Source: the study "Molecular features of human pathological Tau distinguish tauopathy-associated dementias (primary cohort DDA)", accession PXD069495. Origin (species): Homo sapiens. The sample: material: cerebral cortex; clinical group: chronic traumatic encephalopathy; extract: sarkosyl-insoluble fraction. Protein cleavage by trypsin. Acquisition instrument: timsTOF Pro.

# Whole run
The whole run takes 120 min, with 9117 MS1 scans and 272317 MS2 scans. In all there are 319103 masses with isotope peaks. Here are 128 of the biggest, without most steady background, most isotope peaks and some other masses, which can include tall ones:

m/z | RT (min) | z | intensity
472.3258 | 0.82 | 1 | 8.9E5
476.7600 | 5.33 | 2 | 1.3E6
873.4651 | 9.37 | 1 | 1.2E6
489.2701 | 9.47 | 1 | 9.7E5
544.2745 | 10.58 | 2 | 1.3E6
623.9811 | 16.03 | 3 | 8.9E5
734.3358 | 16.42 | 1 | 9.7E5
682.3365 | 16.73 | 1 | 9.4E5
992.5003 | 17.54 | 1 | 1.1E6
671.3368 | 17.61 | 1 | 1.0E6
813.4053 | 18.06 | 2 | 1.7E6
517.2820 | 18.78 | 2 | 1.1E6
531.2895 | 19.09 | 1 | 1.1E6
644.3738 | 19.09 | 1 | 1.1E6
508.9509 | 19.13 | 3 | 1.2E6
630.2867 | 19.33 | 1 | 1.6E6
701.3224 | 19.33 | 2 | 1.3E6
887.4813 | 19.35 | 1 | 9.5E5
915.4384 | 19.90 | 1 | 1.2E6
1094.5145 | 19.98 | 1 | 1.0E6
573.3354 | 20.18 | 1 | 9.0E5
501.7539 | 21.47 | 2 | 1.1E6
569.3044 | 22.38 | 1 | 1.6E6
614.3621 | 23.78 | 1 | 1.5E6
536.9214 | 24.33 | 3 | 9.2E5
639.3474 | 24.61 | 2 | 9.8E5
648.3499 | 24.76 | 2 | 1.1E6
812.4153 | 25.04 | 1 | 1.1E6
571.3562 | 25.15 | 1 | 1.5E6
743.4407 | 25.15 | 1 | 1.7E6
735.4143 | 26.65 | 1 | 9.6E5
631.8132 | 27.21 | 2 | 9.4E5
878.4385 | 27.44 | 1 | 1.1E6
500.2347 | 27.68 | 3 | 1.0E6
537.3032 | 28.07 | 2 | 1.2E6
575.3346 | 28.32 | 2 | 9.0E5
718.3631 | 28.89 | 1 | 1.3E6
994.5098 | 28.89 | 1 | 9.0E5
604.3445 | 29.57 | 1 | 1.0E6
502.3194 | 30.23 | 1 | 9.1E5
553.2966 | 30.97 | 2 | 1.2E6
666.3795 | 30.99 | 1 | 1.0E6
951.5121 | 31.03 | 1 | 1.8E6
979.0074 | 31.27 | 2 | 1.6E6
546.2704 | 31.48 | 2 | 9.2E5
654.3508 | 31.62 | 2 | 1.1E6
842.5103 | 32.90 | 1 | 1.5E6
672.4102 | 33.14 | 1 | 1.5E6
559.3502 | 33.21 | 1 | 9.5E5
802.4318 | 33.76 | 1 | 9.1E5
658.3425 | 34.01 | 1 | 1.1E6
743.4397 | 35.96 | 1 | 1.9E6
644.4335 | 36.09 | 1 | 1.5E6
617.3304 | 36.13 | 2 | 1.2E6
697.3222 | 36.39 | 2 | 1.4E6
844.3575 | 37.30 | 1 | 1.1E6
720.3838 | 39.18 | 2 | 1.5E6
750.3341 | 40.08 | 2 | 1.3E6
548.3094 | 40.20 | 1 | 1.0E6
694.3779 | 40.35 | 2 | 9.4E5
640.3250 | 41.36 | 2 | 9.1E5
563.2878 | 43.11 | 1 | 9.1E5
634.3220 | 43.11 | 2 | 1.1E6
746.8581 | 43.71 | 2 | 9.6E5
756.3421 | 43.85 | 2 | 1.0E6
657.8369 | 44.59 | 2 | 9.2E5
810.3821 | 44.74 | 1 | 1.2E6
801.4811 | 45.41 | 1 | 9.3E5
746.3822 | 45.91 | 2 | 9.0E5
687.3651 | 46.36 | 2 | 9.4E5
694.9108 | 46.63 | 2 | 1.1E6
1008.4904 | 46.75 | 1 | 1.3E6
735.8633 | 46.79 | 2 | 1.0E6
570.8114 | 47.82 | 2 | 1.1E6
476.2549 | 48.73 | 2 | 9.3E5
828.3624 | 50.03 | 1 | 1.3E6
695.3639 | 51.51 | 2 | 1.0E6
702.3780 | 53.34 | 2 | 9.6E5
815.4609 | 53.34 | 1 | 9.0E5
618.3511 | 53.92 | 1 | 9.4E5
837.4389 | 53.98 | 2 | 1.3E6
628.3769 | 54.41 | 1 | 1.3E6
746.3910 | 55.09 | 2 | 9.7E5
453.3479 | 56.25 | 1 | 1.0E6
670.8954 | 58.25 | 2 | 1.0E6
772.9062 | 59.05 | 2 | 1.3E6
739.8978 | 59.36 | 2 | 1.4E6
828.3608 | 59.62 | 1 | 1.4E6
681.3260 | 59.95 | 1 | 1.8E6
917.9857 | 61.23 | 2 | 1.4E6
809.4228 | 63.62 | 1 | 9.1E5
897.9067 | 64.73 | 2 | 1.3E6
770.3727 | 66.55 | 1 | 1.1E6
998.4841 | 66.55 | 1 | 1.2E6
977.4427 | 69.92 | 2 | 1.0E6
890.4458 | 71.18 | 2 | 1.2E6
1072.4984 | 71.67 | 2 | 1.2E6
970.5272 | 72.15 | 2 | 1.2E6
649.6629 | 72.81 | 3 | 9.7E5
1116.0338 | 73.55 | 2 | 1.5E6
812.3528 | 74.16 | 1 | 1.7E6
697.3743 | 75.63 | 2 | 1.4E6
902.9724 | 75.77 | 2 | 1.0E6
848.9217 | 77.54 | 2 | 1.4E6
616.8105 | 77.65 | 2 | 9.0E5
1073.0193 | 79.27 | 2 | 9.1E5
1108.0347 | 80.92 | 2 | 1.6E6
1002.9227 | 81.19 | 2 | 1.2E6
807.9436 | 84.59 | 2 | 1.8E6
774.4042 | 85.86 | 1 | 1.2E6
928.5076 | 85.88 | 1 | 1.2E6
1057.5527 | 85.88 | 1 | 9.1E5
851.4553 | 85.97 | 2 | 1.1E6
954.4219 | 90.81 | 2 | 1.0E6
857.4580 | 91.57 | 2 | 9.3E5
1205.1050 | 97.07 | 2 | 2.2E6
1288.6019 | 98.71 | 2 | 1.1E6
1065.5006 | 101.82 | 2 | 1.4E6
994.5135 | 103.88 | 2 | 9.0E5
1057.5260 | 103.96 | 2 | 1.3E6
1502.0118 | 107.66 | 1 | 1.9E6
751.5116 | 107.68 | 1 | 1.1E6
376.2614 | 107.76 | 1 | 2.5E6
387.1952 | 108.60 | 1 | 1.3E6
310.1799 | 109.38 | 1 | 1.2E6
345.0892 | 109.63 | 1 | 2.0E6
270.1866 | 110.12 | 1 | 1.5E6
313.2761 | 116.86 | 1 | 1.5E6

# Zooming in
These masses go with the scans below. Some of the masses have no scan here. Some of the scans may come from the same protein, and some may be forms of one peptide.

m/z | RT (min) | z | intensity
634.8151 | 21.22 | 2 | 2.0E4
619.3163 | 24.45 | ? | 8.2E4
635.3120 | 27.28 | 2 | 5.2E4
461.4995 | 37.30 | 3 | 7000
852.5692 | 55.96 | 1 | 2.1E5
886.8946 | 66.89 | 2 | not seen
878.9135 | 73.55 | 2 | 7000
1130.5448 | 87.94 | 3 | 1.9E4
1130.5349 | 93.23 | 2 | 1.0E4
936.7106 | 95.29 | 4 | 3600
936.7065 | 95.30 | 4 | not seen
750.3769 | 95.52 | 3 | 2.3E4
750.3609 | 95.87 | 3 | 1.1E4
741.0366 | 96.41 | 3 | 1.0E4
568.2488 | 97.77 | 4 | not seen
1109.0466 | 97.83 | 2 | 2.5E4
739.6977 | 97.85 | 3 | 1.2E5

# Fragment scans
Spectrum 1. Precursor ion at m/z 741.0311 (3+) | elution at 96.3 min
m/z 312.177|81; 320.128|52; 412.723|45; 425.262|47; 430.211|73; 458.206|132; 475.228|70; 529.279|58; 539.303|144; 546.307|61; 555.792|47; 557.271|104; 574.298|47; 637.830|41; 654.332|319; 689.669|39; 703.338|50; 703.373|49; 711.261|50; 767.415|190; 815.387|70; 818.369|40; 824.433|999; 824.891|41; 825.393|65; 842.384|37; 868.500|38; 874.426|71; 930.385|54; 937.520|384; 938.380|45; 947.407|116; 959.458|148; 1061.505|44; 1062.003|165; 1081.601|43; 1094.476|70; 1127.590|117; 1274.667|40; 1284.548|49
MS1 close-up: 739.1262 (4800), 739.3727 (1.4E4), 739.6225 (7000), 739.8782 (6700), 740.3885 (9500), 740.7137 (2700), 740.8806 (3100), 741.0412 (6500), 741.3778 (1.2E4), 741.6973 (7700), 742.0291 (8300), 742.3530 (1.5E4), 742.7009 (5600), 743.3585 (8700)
Putative peptide: VGFGNVEDEFW[Trp->Kynurenin]LGLDNIHR (strong, 90%)
Protein: Tenascin-R (TNR, Q92752)
Peaks accounted for: 312.177 y(2), 412.723 y(7)(2+), 425.262 y(3), 458.206 b(5)-NH3, 475.228 b(5), 539.303 y(4), 555.792 y(9)-NH3(2+), 557.271 b(6)-NH3, 574.298 b(6), 637.830 y(10)(2+), 654.332 y(5), 703.338 b(7), 767.415 y(6), 815.387 y(13)-H2O(2+), 818.369 b(8), 824.433 y(7), 930.385 b(9)-NH3, 937.520 y(8), 947.407 b(9), 959.458 y(16)(2+), 1061.505 y(18)(2+), 1094.476 b(10), 1127.590 y(9), 1274.667 y(10), 1284.548 b(11)

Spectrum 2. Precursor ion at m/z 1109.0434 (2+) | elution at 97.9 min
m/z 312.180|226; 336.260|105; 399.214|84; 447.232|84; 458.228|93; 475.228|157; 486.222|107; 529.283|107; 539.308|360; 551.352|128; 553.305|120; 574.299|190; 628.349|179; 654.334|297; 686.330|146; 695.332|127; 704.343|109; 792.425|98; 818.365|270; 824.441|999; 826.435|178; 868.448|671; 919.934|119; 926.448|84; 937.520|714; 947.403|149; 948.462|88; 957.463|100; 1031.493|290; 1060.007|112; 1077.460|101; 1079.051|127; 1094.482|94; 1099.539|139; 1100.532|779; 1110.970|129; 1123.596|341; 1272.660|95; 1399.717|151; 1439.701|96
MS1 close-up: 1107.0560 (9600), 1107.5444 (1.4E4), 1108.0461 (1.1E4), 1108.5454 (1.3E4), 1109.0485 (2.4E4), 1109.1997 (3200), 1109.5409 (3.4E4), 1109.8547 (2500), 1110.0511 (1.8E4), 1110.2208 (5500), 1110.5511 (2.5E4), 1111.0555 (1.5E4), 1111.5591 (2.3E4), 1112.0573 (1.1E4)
Compared with scan 1, the neutral mass is about 4.00 Da lighter. Recurring here: that scan's b(8), b(9), b(10), y(2), y(4), y(5), y(7) and y(8). Moved by the same mass, divided by the ion's charge: scan 1's y(9) to 1123.596, y(16)(2+) to 957.463.
Putative peptide: VGFGNVEDEFWLGLDNIHR (very strong, 99%)
Protein: Tenascin-R (TNR, Q92752)
Peaks accounted for: 312.180 y(2), 475.228 b(5), 539.308 y(4), 553.305 y(9)-H2O(2+), 574.299 b(6), 654.334 y(5), 818.365 b(8), 824.441 y(7), 919.934 y(15)-H2O(2+), 937.520 y(8), 947.403 b(9), 948.462 y(16)-H2O(2+), 957.463 y(16)(2+), 1077.460 b(10)-NH3, 1094.482 b(10), 1100.532 prec-NH3(2+), 1123.596 y(9), 1399.717 y(11)

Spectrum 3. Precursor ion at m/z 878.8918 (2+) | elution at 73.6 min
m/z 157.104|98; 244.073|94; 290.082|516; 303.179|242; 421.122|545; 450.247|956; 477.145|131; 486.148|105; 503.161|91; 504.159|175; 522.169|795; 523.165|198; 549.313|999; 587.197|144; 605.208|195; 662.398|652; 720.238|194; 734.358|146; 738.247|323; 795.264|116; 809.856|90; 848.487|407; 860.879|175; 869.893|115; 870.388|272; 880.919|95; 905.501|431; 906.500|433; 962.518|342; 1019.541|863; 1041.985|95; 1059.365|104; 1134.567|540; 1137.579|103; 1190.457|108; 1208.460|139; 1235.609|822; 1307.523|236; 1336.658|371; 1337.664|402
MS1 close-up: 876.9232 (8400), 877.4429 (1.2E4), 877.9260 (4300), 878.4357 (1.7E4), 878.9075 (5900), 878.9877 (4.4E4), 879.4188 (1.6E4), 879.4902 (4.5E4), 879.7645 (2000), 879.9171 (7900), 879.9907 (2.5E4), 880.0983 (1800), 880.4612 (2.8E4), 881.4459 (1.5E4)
Putative peptide: C[Propionamide]DMTTDGGGWIVFQR (very strong, 99%)
Protein: Tenascin-R (TNR, Q92752)
Peaks accounted for: 290.082 b(2), 303.179 y(2), 421.122 b(3), 450.247 y(3), 504.159 b(4)-H2O, 522.169 b(4), 549.313 y(4), 605.208 b(5)-H2O, 662.398 y(5), 720.238 b(6)-H2O, 734.358 y(13)(2+), 738.247 b(6), 795.264 b(7), 848.487 y(6), 869.893 prec-H2O(2+), 870.388 prec-NH3(2+), 905.501 y(7), 906.500 y(7) iso1, 962.518 y(8), 1019.541 y(9), 1134.567 y(10), 1190.457 b(11)-H2O, 1208.460 b(11), 1235.609 y(11), 1307.523 b(12), 1336.658 y(12), 1337.664 y(12) iso1

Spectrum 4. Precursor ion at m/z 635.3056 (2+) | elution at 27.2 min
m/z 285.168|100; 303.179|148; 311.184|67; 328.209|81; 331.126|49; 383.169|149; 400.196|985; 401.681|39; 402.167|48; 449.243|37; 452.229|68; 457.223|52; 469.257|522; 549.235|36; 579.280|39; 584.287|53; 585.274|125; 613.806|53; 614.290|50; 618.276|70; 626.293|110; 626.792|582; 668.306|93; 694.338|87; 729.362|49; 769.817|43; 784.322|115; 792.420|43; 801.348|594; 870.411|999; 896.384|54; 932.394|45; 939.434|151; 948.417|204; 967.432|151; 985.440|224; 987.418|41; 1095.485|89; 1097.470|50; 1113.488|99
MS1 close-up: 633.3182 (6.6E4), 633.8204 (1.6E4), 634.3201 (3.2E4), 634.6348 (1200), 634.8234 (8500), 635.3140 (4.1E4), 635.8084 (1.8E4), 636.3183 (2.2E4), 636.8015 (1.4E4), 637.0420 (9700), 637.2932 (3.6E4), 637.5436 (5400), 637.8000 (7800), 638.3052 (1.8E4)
Putative peptide: RQN[Deamidated]GQTDFFR (very strong, 99%)
Protein: Tenascin-R (TNR, Q92752)
Peaks accounted for: 285.168 b(2), 383.169 b(3)-NH3, 400.196 b(3), 452.229 y(3)-NH3, 457.223 b(4), 469.257 y(3), 584.287 y(4), 585.274 b(5), 626.293 prec-H2O(2+), 626.792 prec-NH3(2+), 668.306 b(6)-H2O, 784.322 b(7)-NH3, 801.348 b(7), 870.411 y(7), 948.417 b(8), 967.432 y(8)-H2O, 985.440 y(8), 1095.485 b(9), 1113.488 y(9)

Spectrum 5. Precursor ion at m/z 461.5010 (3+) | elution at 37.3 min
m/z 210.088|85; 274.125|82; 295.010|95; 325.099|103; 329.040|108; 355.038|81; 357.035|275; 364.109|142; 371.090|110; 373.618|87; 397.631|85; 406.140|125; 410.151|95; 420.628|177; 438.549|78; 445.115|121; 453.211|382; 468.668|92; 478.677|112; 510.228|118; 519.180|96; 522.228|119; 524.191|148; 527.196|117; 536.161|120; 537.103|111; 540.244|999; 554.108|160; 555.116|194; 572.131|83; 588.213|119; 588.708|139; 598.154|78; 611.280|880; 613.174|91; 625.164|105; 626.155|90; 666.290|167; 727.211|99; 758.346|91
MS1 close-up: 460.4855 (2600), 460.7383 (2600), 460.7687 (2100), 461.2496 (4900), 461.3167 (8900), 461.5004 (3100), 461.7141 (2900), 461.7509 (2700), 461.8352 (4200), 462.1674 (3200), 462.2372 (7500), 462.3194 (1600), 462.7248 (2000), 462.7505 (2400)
Putative peptide: DGQEAAFASYDR with an iron(III) ion in place of three protons (+52.911 Da); the site is not settled (weak, 40%); alternatively another sequence or form (weak, 60%)
Protein: Tenascin-R (TNR, Q92752), if the peptide is right
Peaks accounted for: 453.211 y(3), 522.228 y(4)-H2O, 540.244 y(4), 554.108 b(5), 611.280 y(5), 758.346 y(6)

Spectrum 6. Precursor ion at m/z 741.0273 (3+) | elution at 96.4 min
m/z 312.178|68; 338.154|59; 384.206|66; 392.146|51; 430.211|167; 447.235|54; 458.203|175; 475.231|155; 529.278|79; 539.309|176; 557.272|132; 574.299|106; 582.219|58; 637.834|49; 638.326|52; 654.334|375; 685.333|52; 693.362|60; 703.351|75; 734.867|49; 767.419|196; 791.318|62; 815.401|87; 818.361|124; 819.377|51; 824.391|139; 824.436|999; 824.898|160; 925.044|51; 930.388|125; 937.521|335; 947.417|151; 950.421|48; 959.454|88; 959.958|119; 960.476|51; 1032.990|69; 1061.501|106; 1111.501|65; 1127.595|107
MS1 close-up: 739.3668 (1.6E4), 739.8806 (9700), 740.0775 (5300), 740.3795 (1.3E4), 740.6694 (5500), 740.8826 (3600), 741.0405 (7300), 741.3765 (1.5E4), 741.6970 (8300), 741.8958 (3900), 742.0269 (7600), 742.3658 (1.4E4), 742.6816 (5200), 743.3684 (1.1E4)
The same precursor as scan 1 and at about the same time. The peaks in common include that scan's y(5), y(6), y(7), y(8), y(9), y(10)(2+), y(16)(2+) and y(18)(2+).
Putative peptide: VGFGNVEDEFW[Trp->Kynurenin]LGLDNIHR (strong, 90%)
Protein: Tenascin-R (TNR, Q92752)
Peaks accounted for: 312.178 y(2), 384.206 y(6)(2+), 392.146 int DEF, 447.235 a(5), 458.203 b(5)-NH3, 475.231 b(5), 539.309 y(4), 557.272 b(6)-NH3, 574.299 b(6), 582.219 int DEFW[Trp->Kynurenin], 637.834 y(10)(2+), 654.334 y(5), 685.333 b(7)-H2O, 693.362 y(11)-H2O(2+), 703.351 b(7), 767.419 y(6), 818.361 b(8), 824.391 y(13)(2+), 824.436 y(7), 824.898 y(13)(2+) iso1, 930.388 b(9)-NH3, 937.521 y(8), 947.417 b(9), 959.454 y(16)(2+), 959.958 y(16)(2+) iso1, 1032.990 y(17)(2+), 1061.501 y(18)(2+), 1127.595 y(9)

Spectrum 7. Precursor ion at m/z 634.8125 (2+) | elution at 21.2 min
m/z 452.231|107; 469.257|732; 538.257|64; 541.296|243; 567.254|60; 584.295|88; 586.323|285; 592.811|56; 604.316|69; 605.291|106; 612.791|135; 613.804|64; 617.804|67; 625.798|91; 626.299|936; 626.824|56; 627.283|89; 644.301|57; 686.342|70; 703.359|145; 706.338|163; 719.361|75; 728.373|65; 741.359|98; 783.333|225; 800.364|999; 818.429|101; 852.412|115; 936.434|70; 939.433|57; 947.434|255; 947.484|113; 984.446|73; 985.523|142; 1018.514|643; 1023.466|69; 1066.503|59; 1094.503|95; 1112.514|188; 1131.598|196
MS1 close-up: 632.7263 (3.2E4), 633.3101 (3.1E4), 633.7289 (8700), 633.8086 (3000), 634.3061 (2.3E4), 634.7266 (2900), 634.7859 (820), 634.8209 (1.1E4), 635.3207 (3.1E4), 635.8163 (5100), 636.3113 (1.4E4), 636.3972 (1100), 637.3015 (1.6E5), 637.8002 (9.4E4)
Compared with scan 4, this peptide measures about 0.99 Da lighter. Shared peaks include scan 4's y(3). Moved by the same mass: that scan's b(5) to 584.295, b(7) to 800.364, b(8) to 947.434, b(9) to 1094.503, y(8) to 984.446.
Putative peptide: RQNGQTDFFR (very strong, 99%)
Protein: Tenascin-R (TNR, Q92752)
Peaks accounted for: 452.231 y(3)-NH3, 469.257 y(3), 584.295 b(5), 625.798 prec-H2O(2+), 626.299 prec-NH3(2+), 783.333 b(7)-NH3, 800.364 b(7), 947.434 b(8), 984.446 y(8), 1066.503 a(9), 1094.503 b(9), 1112.514 y(9)

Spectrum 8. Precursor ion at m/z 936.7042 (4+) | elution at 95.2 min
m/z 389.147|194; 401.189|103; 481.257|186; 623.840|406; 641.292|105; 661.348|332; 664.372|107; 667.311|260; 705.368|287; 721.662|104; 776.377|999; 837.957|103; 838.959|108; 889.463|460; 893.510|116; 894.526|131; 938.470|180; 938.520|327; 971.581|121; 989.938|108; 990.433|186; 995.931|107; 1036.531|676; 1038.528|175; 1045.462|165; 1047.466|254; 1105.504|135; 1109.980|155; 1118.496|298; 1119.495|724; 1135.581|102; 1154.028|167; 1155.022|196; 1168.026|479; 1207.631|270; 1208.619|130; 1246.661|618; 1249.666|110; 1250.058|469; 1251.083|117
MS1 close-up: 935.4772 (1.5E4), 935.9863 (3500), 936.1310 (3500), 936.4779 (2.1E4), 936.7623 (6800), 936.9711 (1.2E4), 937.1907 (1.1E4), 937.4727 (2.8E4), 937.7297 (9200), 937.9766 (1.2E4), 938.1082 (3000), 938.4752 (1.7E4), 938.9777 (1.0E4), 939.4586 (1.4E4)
Putative peptide: VFPHPQDC[Propionamide]AQHLM[Oxidation]NGDTLSGVYPIFLN[Deamidated]GELSQK (moderate, 80%); alternatively VFPHP[Oxidation]QDC[Propionamide]AQHLMNGDTLSGVYPIFLN[Deamidated]GELSQK (very weak, 5%); alternatively another sequence or form (very weak, 15%)
Protein: Tenascin-R (TNR, Q92752)
Fragments explained for the first candidate: 481.257 b(4), 623.840 y(11)(2+), 661.348 y(6), 705.368 y(12)(2+), 776.377 y(7), 889.463 y(8), 989.938 b(17)(2+), 990.433 b(17)(2+) iso1, 1036.531 y(9), 1109.980 b(20)-NH3(2+), 1118.496 b(20)(2+), 1168.026 b(21)(2+), 1246.661 y(11)

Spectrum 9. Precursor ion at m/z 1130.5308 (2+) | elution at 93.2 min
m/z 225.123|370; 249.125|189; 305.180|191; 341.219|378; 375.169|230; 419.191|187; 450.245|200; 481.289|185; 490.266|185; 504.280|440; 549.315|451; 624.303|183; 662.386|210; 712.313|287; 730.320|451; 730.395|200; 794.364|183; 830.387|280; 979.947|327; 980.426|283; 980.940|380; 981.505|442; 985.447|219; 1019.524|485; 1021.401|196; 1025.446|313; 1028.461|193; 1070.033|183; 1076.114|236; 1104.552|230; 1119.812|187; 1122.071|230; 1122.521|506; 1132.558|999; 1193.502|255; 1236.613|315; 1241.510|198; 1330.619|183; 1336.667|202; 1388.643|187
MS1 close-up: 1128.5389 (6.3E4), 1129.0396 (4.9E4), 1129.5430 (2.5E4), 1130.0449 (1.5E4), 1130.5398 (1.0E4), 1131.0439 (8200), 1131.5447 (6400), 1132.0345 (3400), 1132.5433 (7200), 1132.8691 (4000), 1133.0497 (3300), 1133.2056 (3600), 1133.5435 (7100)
Compared with scan 3, this peptide measures about 503.28 Da heavier. Recurring here: scan 3's y(3), y(4), y(5), y(9) and y(12). Shifted by that mass: that scan's b(4) to 1025.446 (b(8) here), b(6) to 1241.510 (b(10) here).
Putative peptide: LQVYC[Propionamide]DMTTDGGGWIVFQR (strong, 90%)
Protein: Tenascin-R (TNR, Q92752)
Peaks accounted for: 225.123 b(2)-NH3, 341.219 b(3), 450.245 y(3), 504.280 b(4), 549.315 y(4), 662.386 y(5), 1019.524 y(9), 1025.446 b(8), 1241.510 b(10), 1336.667 y(12)

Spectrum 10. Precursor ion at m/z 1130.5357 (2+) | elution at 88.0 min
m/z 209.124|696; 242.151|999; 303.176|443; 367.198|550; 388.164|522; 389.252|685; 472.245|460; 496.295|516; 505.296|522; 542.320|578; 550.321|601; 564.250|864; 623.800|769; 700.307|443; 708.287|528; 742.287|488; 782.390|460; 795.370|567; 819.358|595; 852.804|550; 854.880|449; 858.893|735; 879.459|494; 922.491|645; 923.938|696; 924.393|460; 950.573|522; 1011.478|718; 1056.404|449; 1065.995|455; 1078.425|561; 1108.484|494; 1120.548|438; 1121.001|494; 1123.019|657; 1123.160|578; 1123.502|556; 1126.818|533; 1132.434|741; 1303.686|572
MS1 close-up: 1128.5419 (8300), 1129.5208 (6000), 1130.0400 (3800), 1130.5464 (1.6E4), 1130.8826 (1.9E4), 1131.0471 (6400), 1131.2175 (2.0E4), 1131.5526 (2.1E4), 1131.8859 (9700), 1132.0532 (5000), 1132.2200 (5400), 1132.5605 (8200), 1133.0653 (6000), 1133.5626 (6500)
Putative peptide: LQVYC[Propionamide]DMTTDGGGWIVFQR (weak, 60%); alternatively another sequence or form (weak, 40%)
Protein: Tenascin-R (TNR, Q92752), if the peptide is right
Peaks accounted for: 242.151 b(2), 303.176 y(2), 924.393 b(7), 1108.484 b(9)-H2O

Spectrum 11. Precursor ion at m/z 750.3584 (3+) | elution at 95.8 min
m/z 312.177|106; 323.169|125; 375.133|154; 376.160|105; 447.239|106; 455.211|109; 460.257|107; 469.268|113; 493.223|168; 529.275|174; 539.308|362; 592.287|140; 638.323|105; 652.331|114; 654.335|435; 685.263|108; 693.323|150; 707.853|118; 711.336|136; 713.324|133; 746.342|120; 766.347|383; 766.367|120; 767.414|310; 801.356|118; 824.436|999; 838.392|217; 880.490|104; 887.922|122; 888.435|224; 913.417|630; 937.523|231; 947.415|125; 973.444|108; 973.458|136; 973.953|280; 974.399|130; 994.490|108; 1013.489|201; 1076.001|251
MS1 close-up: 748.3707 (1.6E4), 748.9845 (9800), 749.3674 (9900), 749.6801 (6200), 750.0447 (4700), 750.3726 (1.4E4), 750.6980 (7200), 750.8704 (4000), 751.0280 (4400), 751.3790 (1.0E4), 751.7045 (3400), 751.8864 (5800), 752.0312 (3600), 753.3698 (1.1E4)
Against scan 2, this peptide measures about 31.98 Da heavier. Shared peaks include scan 2's b(9), y(2), y(4), y(5), y(7) and y(8). Shifted by that mass, divided by the ion's charge: that scan's y(16)(2+) to 973.458.
Putative peptide: VGFGNVEDEFW[Dioxidation]LGLDNIHR (strong, 85%); alternatively another sequence or form (very weak, 15%)
Protein: Tenascin-R (TNR, Q92752)
Peaks accounted for: 312.177 y(2), 376.160 int GFGN, 460.257 y(8)-H2O(2+), 469.268 y(8)(2+), 539.308 y(4), 654.335 y(5), 707.853 y(11)-NH3(2+), 767.414 y(6), 801.356 b(8)-NH3, 824.436 y(7), 838.392 y(13)(2+), 887.922 y(14)(2+), 937.523 y(8), 947.415 b(9), 973.458 y(16)(2+), 973.953 y(16)(2+) iso1

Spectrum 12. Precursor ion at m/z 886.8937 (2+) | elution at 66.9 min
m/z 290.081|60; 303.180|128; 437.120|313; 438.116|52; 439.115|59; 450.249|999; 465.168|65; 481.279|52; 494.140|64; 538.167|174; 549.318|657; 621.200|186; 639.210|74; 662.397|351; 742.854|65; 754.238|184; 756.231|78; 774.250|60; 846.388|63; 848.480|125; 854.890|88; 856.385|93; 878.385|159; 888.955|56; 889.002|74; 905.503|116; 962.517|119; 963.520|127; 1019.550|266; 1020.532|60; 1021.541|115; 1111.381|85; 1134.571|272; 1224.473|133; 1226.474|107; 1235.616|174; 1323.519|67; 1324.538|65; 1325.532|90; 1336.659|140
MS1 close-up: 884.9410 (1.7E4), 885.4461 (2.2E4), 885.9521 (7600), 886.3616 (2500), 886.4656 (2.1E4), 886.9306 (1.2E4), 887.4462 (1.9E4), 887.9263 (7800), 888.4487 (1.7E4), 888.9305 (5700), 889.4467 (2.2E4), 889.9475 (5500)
Against scan 3, this peptide measures about 16.00 Da heavier. The peaks in common include scan 3's y(5), y(6), y(7), y(8), y(9), y(10), y(11) and y(12). Shifted by that mass: that scan's b(3) to 437.120, b(4) to 538.167, b(6) to 754.238, b(11) to 1224.473, b(12) to 1323.519.
Putative peptide: C[Propionamide]DM[Oxidation]TTDGGGWIVFQR (very strong, 99%)
Protein: Tenascin-R (TNR, Q92752)
Peaks accounted for: 290.081 b(2), 303.180 y(2), 437.120 b(3), 450.249 y(3), 465.168 int DM[Oxidation]TT, 538.167 b(4), 549.318 y(4), 621.200 b(5)-H2O, 639.210 b(5), 662.397 y(5), 754.238 b(6), 848.480 y(6), 854.890 prec-CH4SO(2+), 878.385 prec-NH3(2+), 905.503 y(7), 962.517 y(8), 963.520 y(8) iso1, 1019.550 y(9), 1111.381 b(10), 1134.571 y(10), 1224.473 b(11), 1235.616 y(11), 1323.519 b(12), 1336.659 y(12)

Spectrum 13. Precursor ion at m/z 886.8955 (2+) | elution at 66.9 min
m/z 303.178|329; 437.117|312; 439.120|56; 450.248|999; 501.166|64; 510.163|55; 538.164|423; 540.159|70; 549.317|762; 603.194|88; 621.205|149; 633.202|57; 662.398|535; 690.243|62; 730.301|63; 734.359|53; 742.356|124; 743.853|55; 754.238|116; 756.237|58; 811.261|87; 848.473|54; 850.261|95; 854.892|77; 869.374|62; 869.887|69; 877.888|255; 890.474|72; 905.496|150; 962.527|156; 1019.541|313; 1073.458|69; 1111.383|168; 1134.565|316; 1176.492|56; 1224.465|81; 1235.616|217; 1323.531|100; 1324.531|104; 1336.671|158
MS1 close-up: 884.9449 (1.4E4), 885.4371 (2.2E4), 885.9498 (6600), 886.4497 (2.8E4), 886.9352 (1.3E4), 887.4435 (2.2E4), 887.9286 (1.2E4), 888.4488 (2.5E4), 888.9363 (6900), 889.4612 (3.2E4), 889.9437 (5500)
The same precursor as scan 12 and at about the same time. The peaks in common include that scan's y(5), y(6), y(7), y(8), y(9), y(10), y(11) and y(12).
Putative peptide: C[Propionamide]DM[Oxidation]TTDGGGWIVFQR (very strong, 99%)
Protein: Tenascin-R (TNR, Q92752)
Peaks accounted for: 303.178 y(2), 437.117 b(3), 450.248 y(3), 538.164 b(4), 549.317 y(4), 621.205 b(5)-H2O, 662.398 y(5), 690.243 b(6)-CH4SO, 742.356 y(13)(2+), 754.238 b(6), 811.261 b(7), 848.473 y(6), 850.261 b(8)-H2O, 854.892 prec-CH4SO(2+), 877.888 prec-H2O(2+), 905.496 y(7), 962.527 y(8), 1019.541 y(9), 1111.383 b(10), 1134.565 y(10), 1224.465 b(11), 1235.616 y(11), 1323.531 b(12), 1324.531 b(12) iso1, 1336.671 y(12)

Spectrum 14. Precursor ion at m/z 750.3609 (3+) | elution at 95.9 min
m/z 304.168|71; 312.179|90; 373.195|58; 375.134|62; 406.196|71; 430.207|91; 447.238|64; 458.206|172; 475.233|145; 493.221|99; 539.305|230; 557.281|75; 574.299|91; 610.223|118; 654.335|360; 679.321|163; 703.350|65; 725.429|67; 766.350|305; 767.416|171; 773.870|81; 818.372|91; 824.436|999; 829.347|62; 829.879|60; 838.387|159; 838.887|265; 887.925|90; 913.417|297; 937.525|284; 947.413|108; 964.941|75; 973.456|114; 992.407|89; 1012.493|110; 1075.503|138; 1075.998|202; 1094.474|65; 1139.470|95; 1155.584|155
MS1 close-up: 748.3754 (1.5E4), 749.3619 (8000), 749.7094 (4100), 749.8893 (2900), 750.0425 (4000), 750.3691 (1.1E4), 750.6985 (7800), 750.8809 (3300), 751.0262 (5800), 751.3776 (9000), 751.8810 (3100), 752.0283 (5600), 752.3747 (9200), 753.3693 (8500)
The same precursor as scan 11 and at about the same time. The peaks in common include that scan's y(4), y(5), y(6), y(7), y(8), y(13)(2+), y(14)(2+) and y(16)(2+).
Putative peptide: VGFGNVEDEFW[Dioxidation]LGLDNIHR (strong, 90%)
Protein: Tenascin-R (TNR, Q92752)
Peaks accounted for: 304.168 b(3), 312.179 y(2), 447.238 a(5), 458.206 b(5)-NH3, 475.233 b(5), 539.305 y(4), 557.281 b(6)-NH3, 574.299 b(6), 654.335 y(5), 703.350 b(7), 767.416 y(6), 773.870 y(12)(2+), 818.372 b(8), 824.436 y(7), 829.879 y(13)-NH3(2+), 838.387 y(13)(2+), 838.887 y(13)(2+) iso1, 887.925 y(14)(2+), 937.525 y(8), 947.413 b(9), 964.941 y(16)-NH3(2+), 973.456 y(16)(2+), 1075.503 y(18)(2+), 1075.998 y(18)(2+) iso1, 1094.474 b(10), 1155.584 y(9)

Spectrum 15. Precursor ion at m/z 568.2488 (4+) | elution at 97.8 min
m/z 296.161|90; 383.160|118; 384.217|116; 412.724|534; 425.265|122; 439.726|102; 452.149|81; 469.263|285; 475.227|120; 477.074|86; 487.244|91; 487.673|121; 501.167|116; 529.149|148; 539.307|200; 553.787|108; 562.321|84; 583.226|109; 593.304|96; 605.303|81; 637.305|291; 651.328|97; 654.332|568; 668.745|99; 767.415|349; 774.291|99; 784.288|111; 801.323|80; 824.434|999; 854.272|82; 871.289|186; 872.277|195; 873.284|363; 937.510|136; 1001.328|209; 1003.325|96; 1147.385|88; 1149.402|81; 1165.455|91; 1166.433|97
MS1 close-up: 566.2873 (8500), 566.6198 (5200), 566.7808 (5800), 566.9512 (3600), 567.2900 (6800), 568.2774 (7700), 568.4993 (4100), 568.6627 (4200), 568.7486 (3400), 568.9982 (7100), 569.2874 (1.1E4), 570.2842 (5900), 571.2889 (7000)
Putative peptide: VGFGNVEDEFWLGLDNIHR plus an iron(III) ion in place of three protons (+52.911 Da), site not determined (weak, 40%); alternatively another sequence or form (weak, 60%)
Protein: Tenascin-R (TNR, Q92752), if the peptide is right
Peaks accounted for: 384.217 y(6)(2+), 412.724 y(7)(2+), 425.265 y(3), 469.263 y(8)(2+), 475.227 b(5), 539.307 y(4), 553.787 y(9)-NH3(2+), 637.305 y(5)-NH3, 654.332 y(5), 767.415 y(6), 824.434 y(7), 937.510 y(8), 1147.385 b(10)

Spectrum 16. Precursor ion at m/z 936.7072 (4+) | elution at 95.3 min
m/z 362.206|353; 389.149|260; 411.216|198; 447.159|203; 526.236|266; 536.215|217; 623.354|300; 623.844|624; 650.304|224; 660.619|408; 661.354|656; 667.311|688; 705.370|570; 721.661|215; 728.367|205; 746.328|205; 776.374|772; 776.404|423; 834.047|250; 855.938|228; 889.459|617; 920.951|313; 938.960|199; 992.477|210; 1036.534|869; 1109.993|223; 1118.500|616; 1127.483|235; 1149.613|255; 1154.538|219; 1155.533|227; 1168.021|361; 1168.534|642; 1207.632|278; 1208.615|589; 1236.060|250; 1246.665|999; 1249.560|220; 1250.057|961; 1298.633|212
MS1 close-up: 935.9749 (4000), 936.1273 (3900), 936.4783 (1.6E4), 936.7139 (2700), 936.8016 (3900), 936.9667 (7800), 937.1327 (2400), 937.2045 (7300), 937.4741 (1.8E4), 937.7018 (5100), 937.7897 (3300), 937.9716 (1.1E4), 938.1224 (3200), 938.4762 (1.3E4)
Putative peptide: VFPHPQDC[Propionamide]AQHLM[Oxidation]NGDTLSGVYPIFLN[Deamidated]GELSQK (moderate, 70%); alternatively VFP[Oxidation]HPQDC[Propionamide]AQHLMNGDTLSGVYPIFLN[Deamidated]GELSQK (very weak, 5%); alternatively VFPHP[Oxidation]QDC[Propionamide]AQHLMNGDTLSGVYPIFLN[Deamidated]GELSQK (very weak, 5%); alternatively another sequence or form (very weak, 20%)
Protein: Tenascin-R (TNR, Q92752)
Fragments explained for the first candidate: 362.206 y(3), 623.844 y(11)(2+), 661.354 y(6), 705.370 y(12)(2+), 776.374 y(7), 889.459 y(8), 1036.534 y(9), 1109.993 b(20)-NH3(2+), 1118.500 b(20)(2+), 1149.613 y(10), 1168.021 b(21)(2+), 1246.665 y(11), 1249.560 b(22)(2+)

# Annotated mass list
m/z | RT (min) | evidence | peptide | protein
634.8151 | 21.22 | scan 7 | RQNGQTDFFR | TNR
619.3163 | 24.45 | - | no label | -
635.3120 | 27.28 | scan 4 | RQN[Deamidated]GQTDFFR | TNR
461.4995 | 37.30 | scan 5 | DGQEAAFASYDR with an iron(III) ion in place of three protons (+52.911 Da) (unlocalised) (only a guess) | TNR, if the peptide is right
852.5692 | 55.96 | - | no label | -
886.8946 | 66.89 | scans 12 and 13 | C[Propionamide]DM[Oxidation]TTDGGGWIVFQR | TNR
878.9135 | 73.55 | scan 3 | C[Propionamide]DMTTDGGGWIVFQR | TNR
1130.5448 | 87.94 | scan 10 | LQVYC[Propionamide]DMTTDGGGWIVFQR (uncertain) | TNR, if the peptide is right
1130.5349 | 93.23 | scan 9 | LQVYC[Propionamide]DMTTDGGGWIVFQR | TNR
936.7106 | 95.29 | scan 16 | VFPHPQDC[Propionamide]AQHLM[Oxidation]NGDTLSGVYPIFLN[Deamidated]GELSQK (site uncertain) | TNR
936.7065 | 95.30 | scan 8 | VFPHPQDC[Propionamide]AQHLM[Oxidation]NGDTLSGVYPIFLN[Deamidated]GELSQK (site uncertain) | TNR
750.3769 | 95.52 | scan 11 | VGFGNVEDEFW[Dioxidation]LGLDNIHR | TNR
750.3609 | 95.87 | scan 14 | VGFGNVEDEFW[Dioxidation]LGLDNIHR | TNR
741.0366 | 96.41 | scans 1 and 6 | VGFGNVEDEFW[Trp->Kynurenin]LGLDNIHR | TNR
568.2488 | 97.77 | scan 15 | VGFGNVEDEFWLGLDNIHR plus an iron(III) ion in place of three protons (+52.911 Da), site not determined (only a guess) | TNR, if the peptide is right
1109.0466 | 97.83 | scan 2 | VGFGNVEDEFWLGLDNIHR | TNR
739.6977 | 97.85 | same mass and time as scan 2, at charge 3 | VGFGNVEDEFWLGLDNIHR | TNR

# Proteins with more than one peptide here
- Scans 1, 2, 3, 4, 6, 7, 8, 9, 11, 12, 13, 14 and 16: 5 peptides of Tenascin-R (TNR, Q92752). These scans cover residues 1131-1192 and 1199-1217 of its 1358 residues. Scans 5, 10 and 15 may belong here too.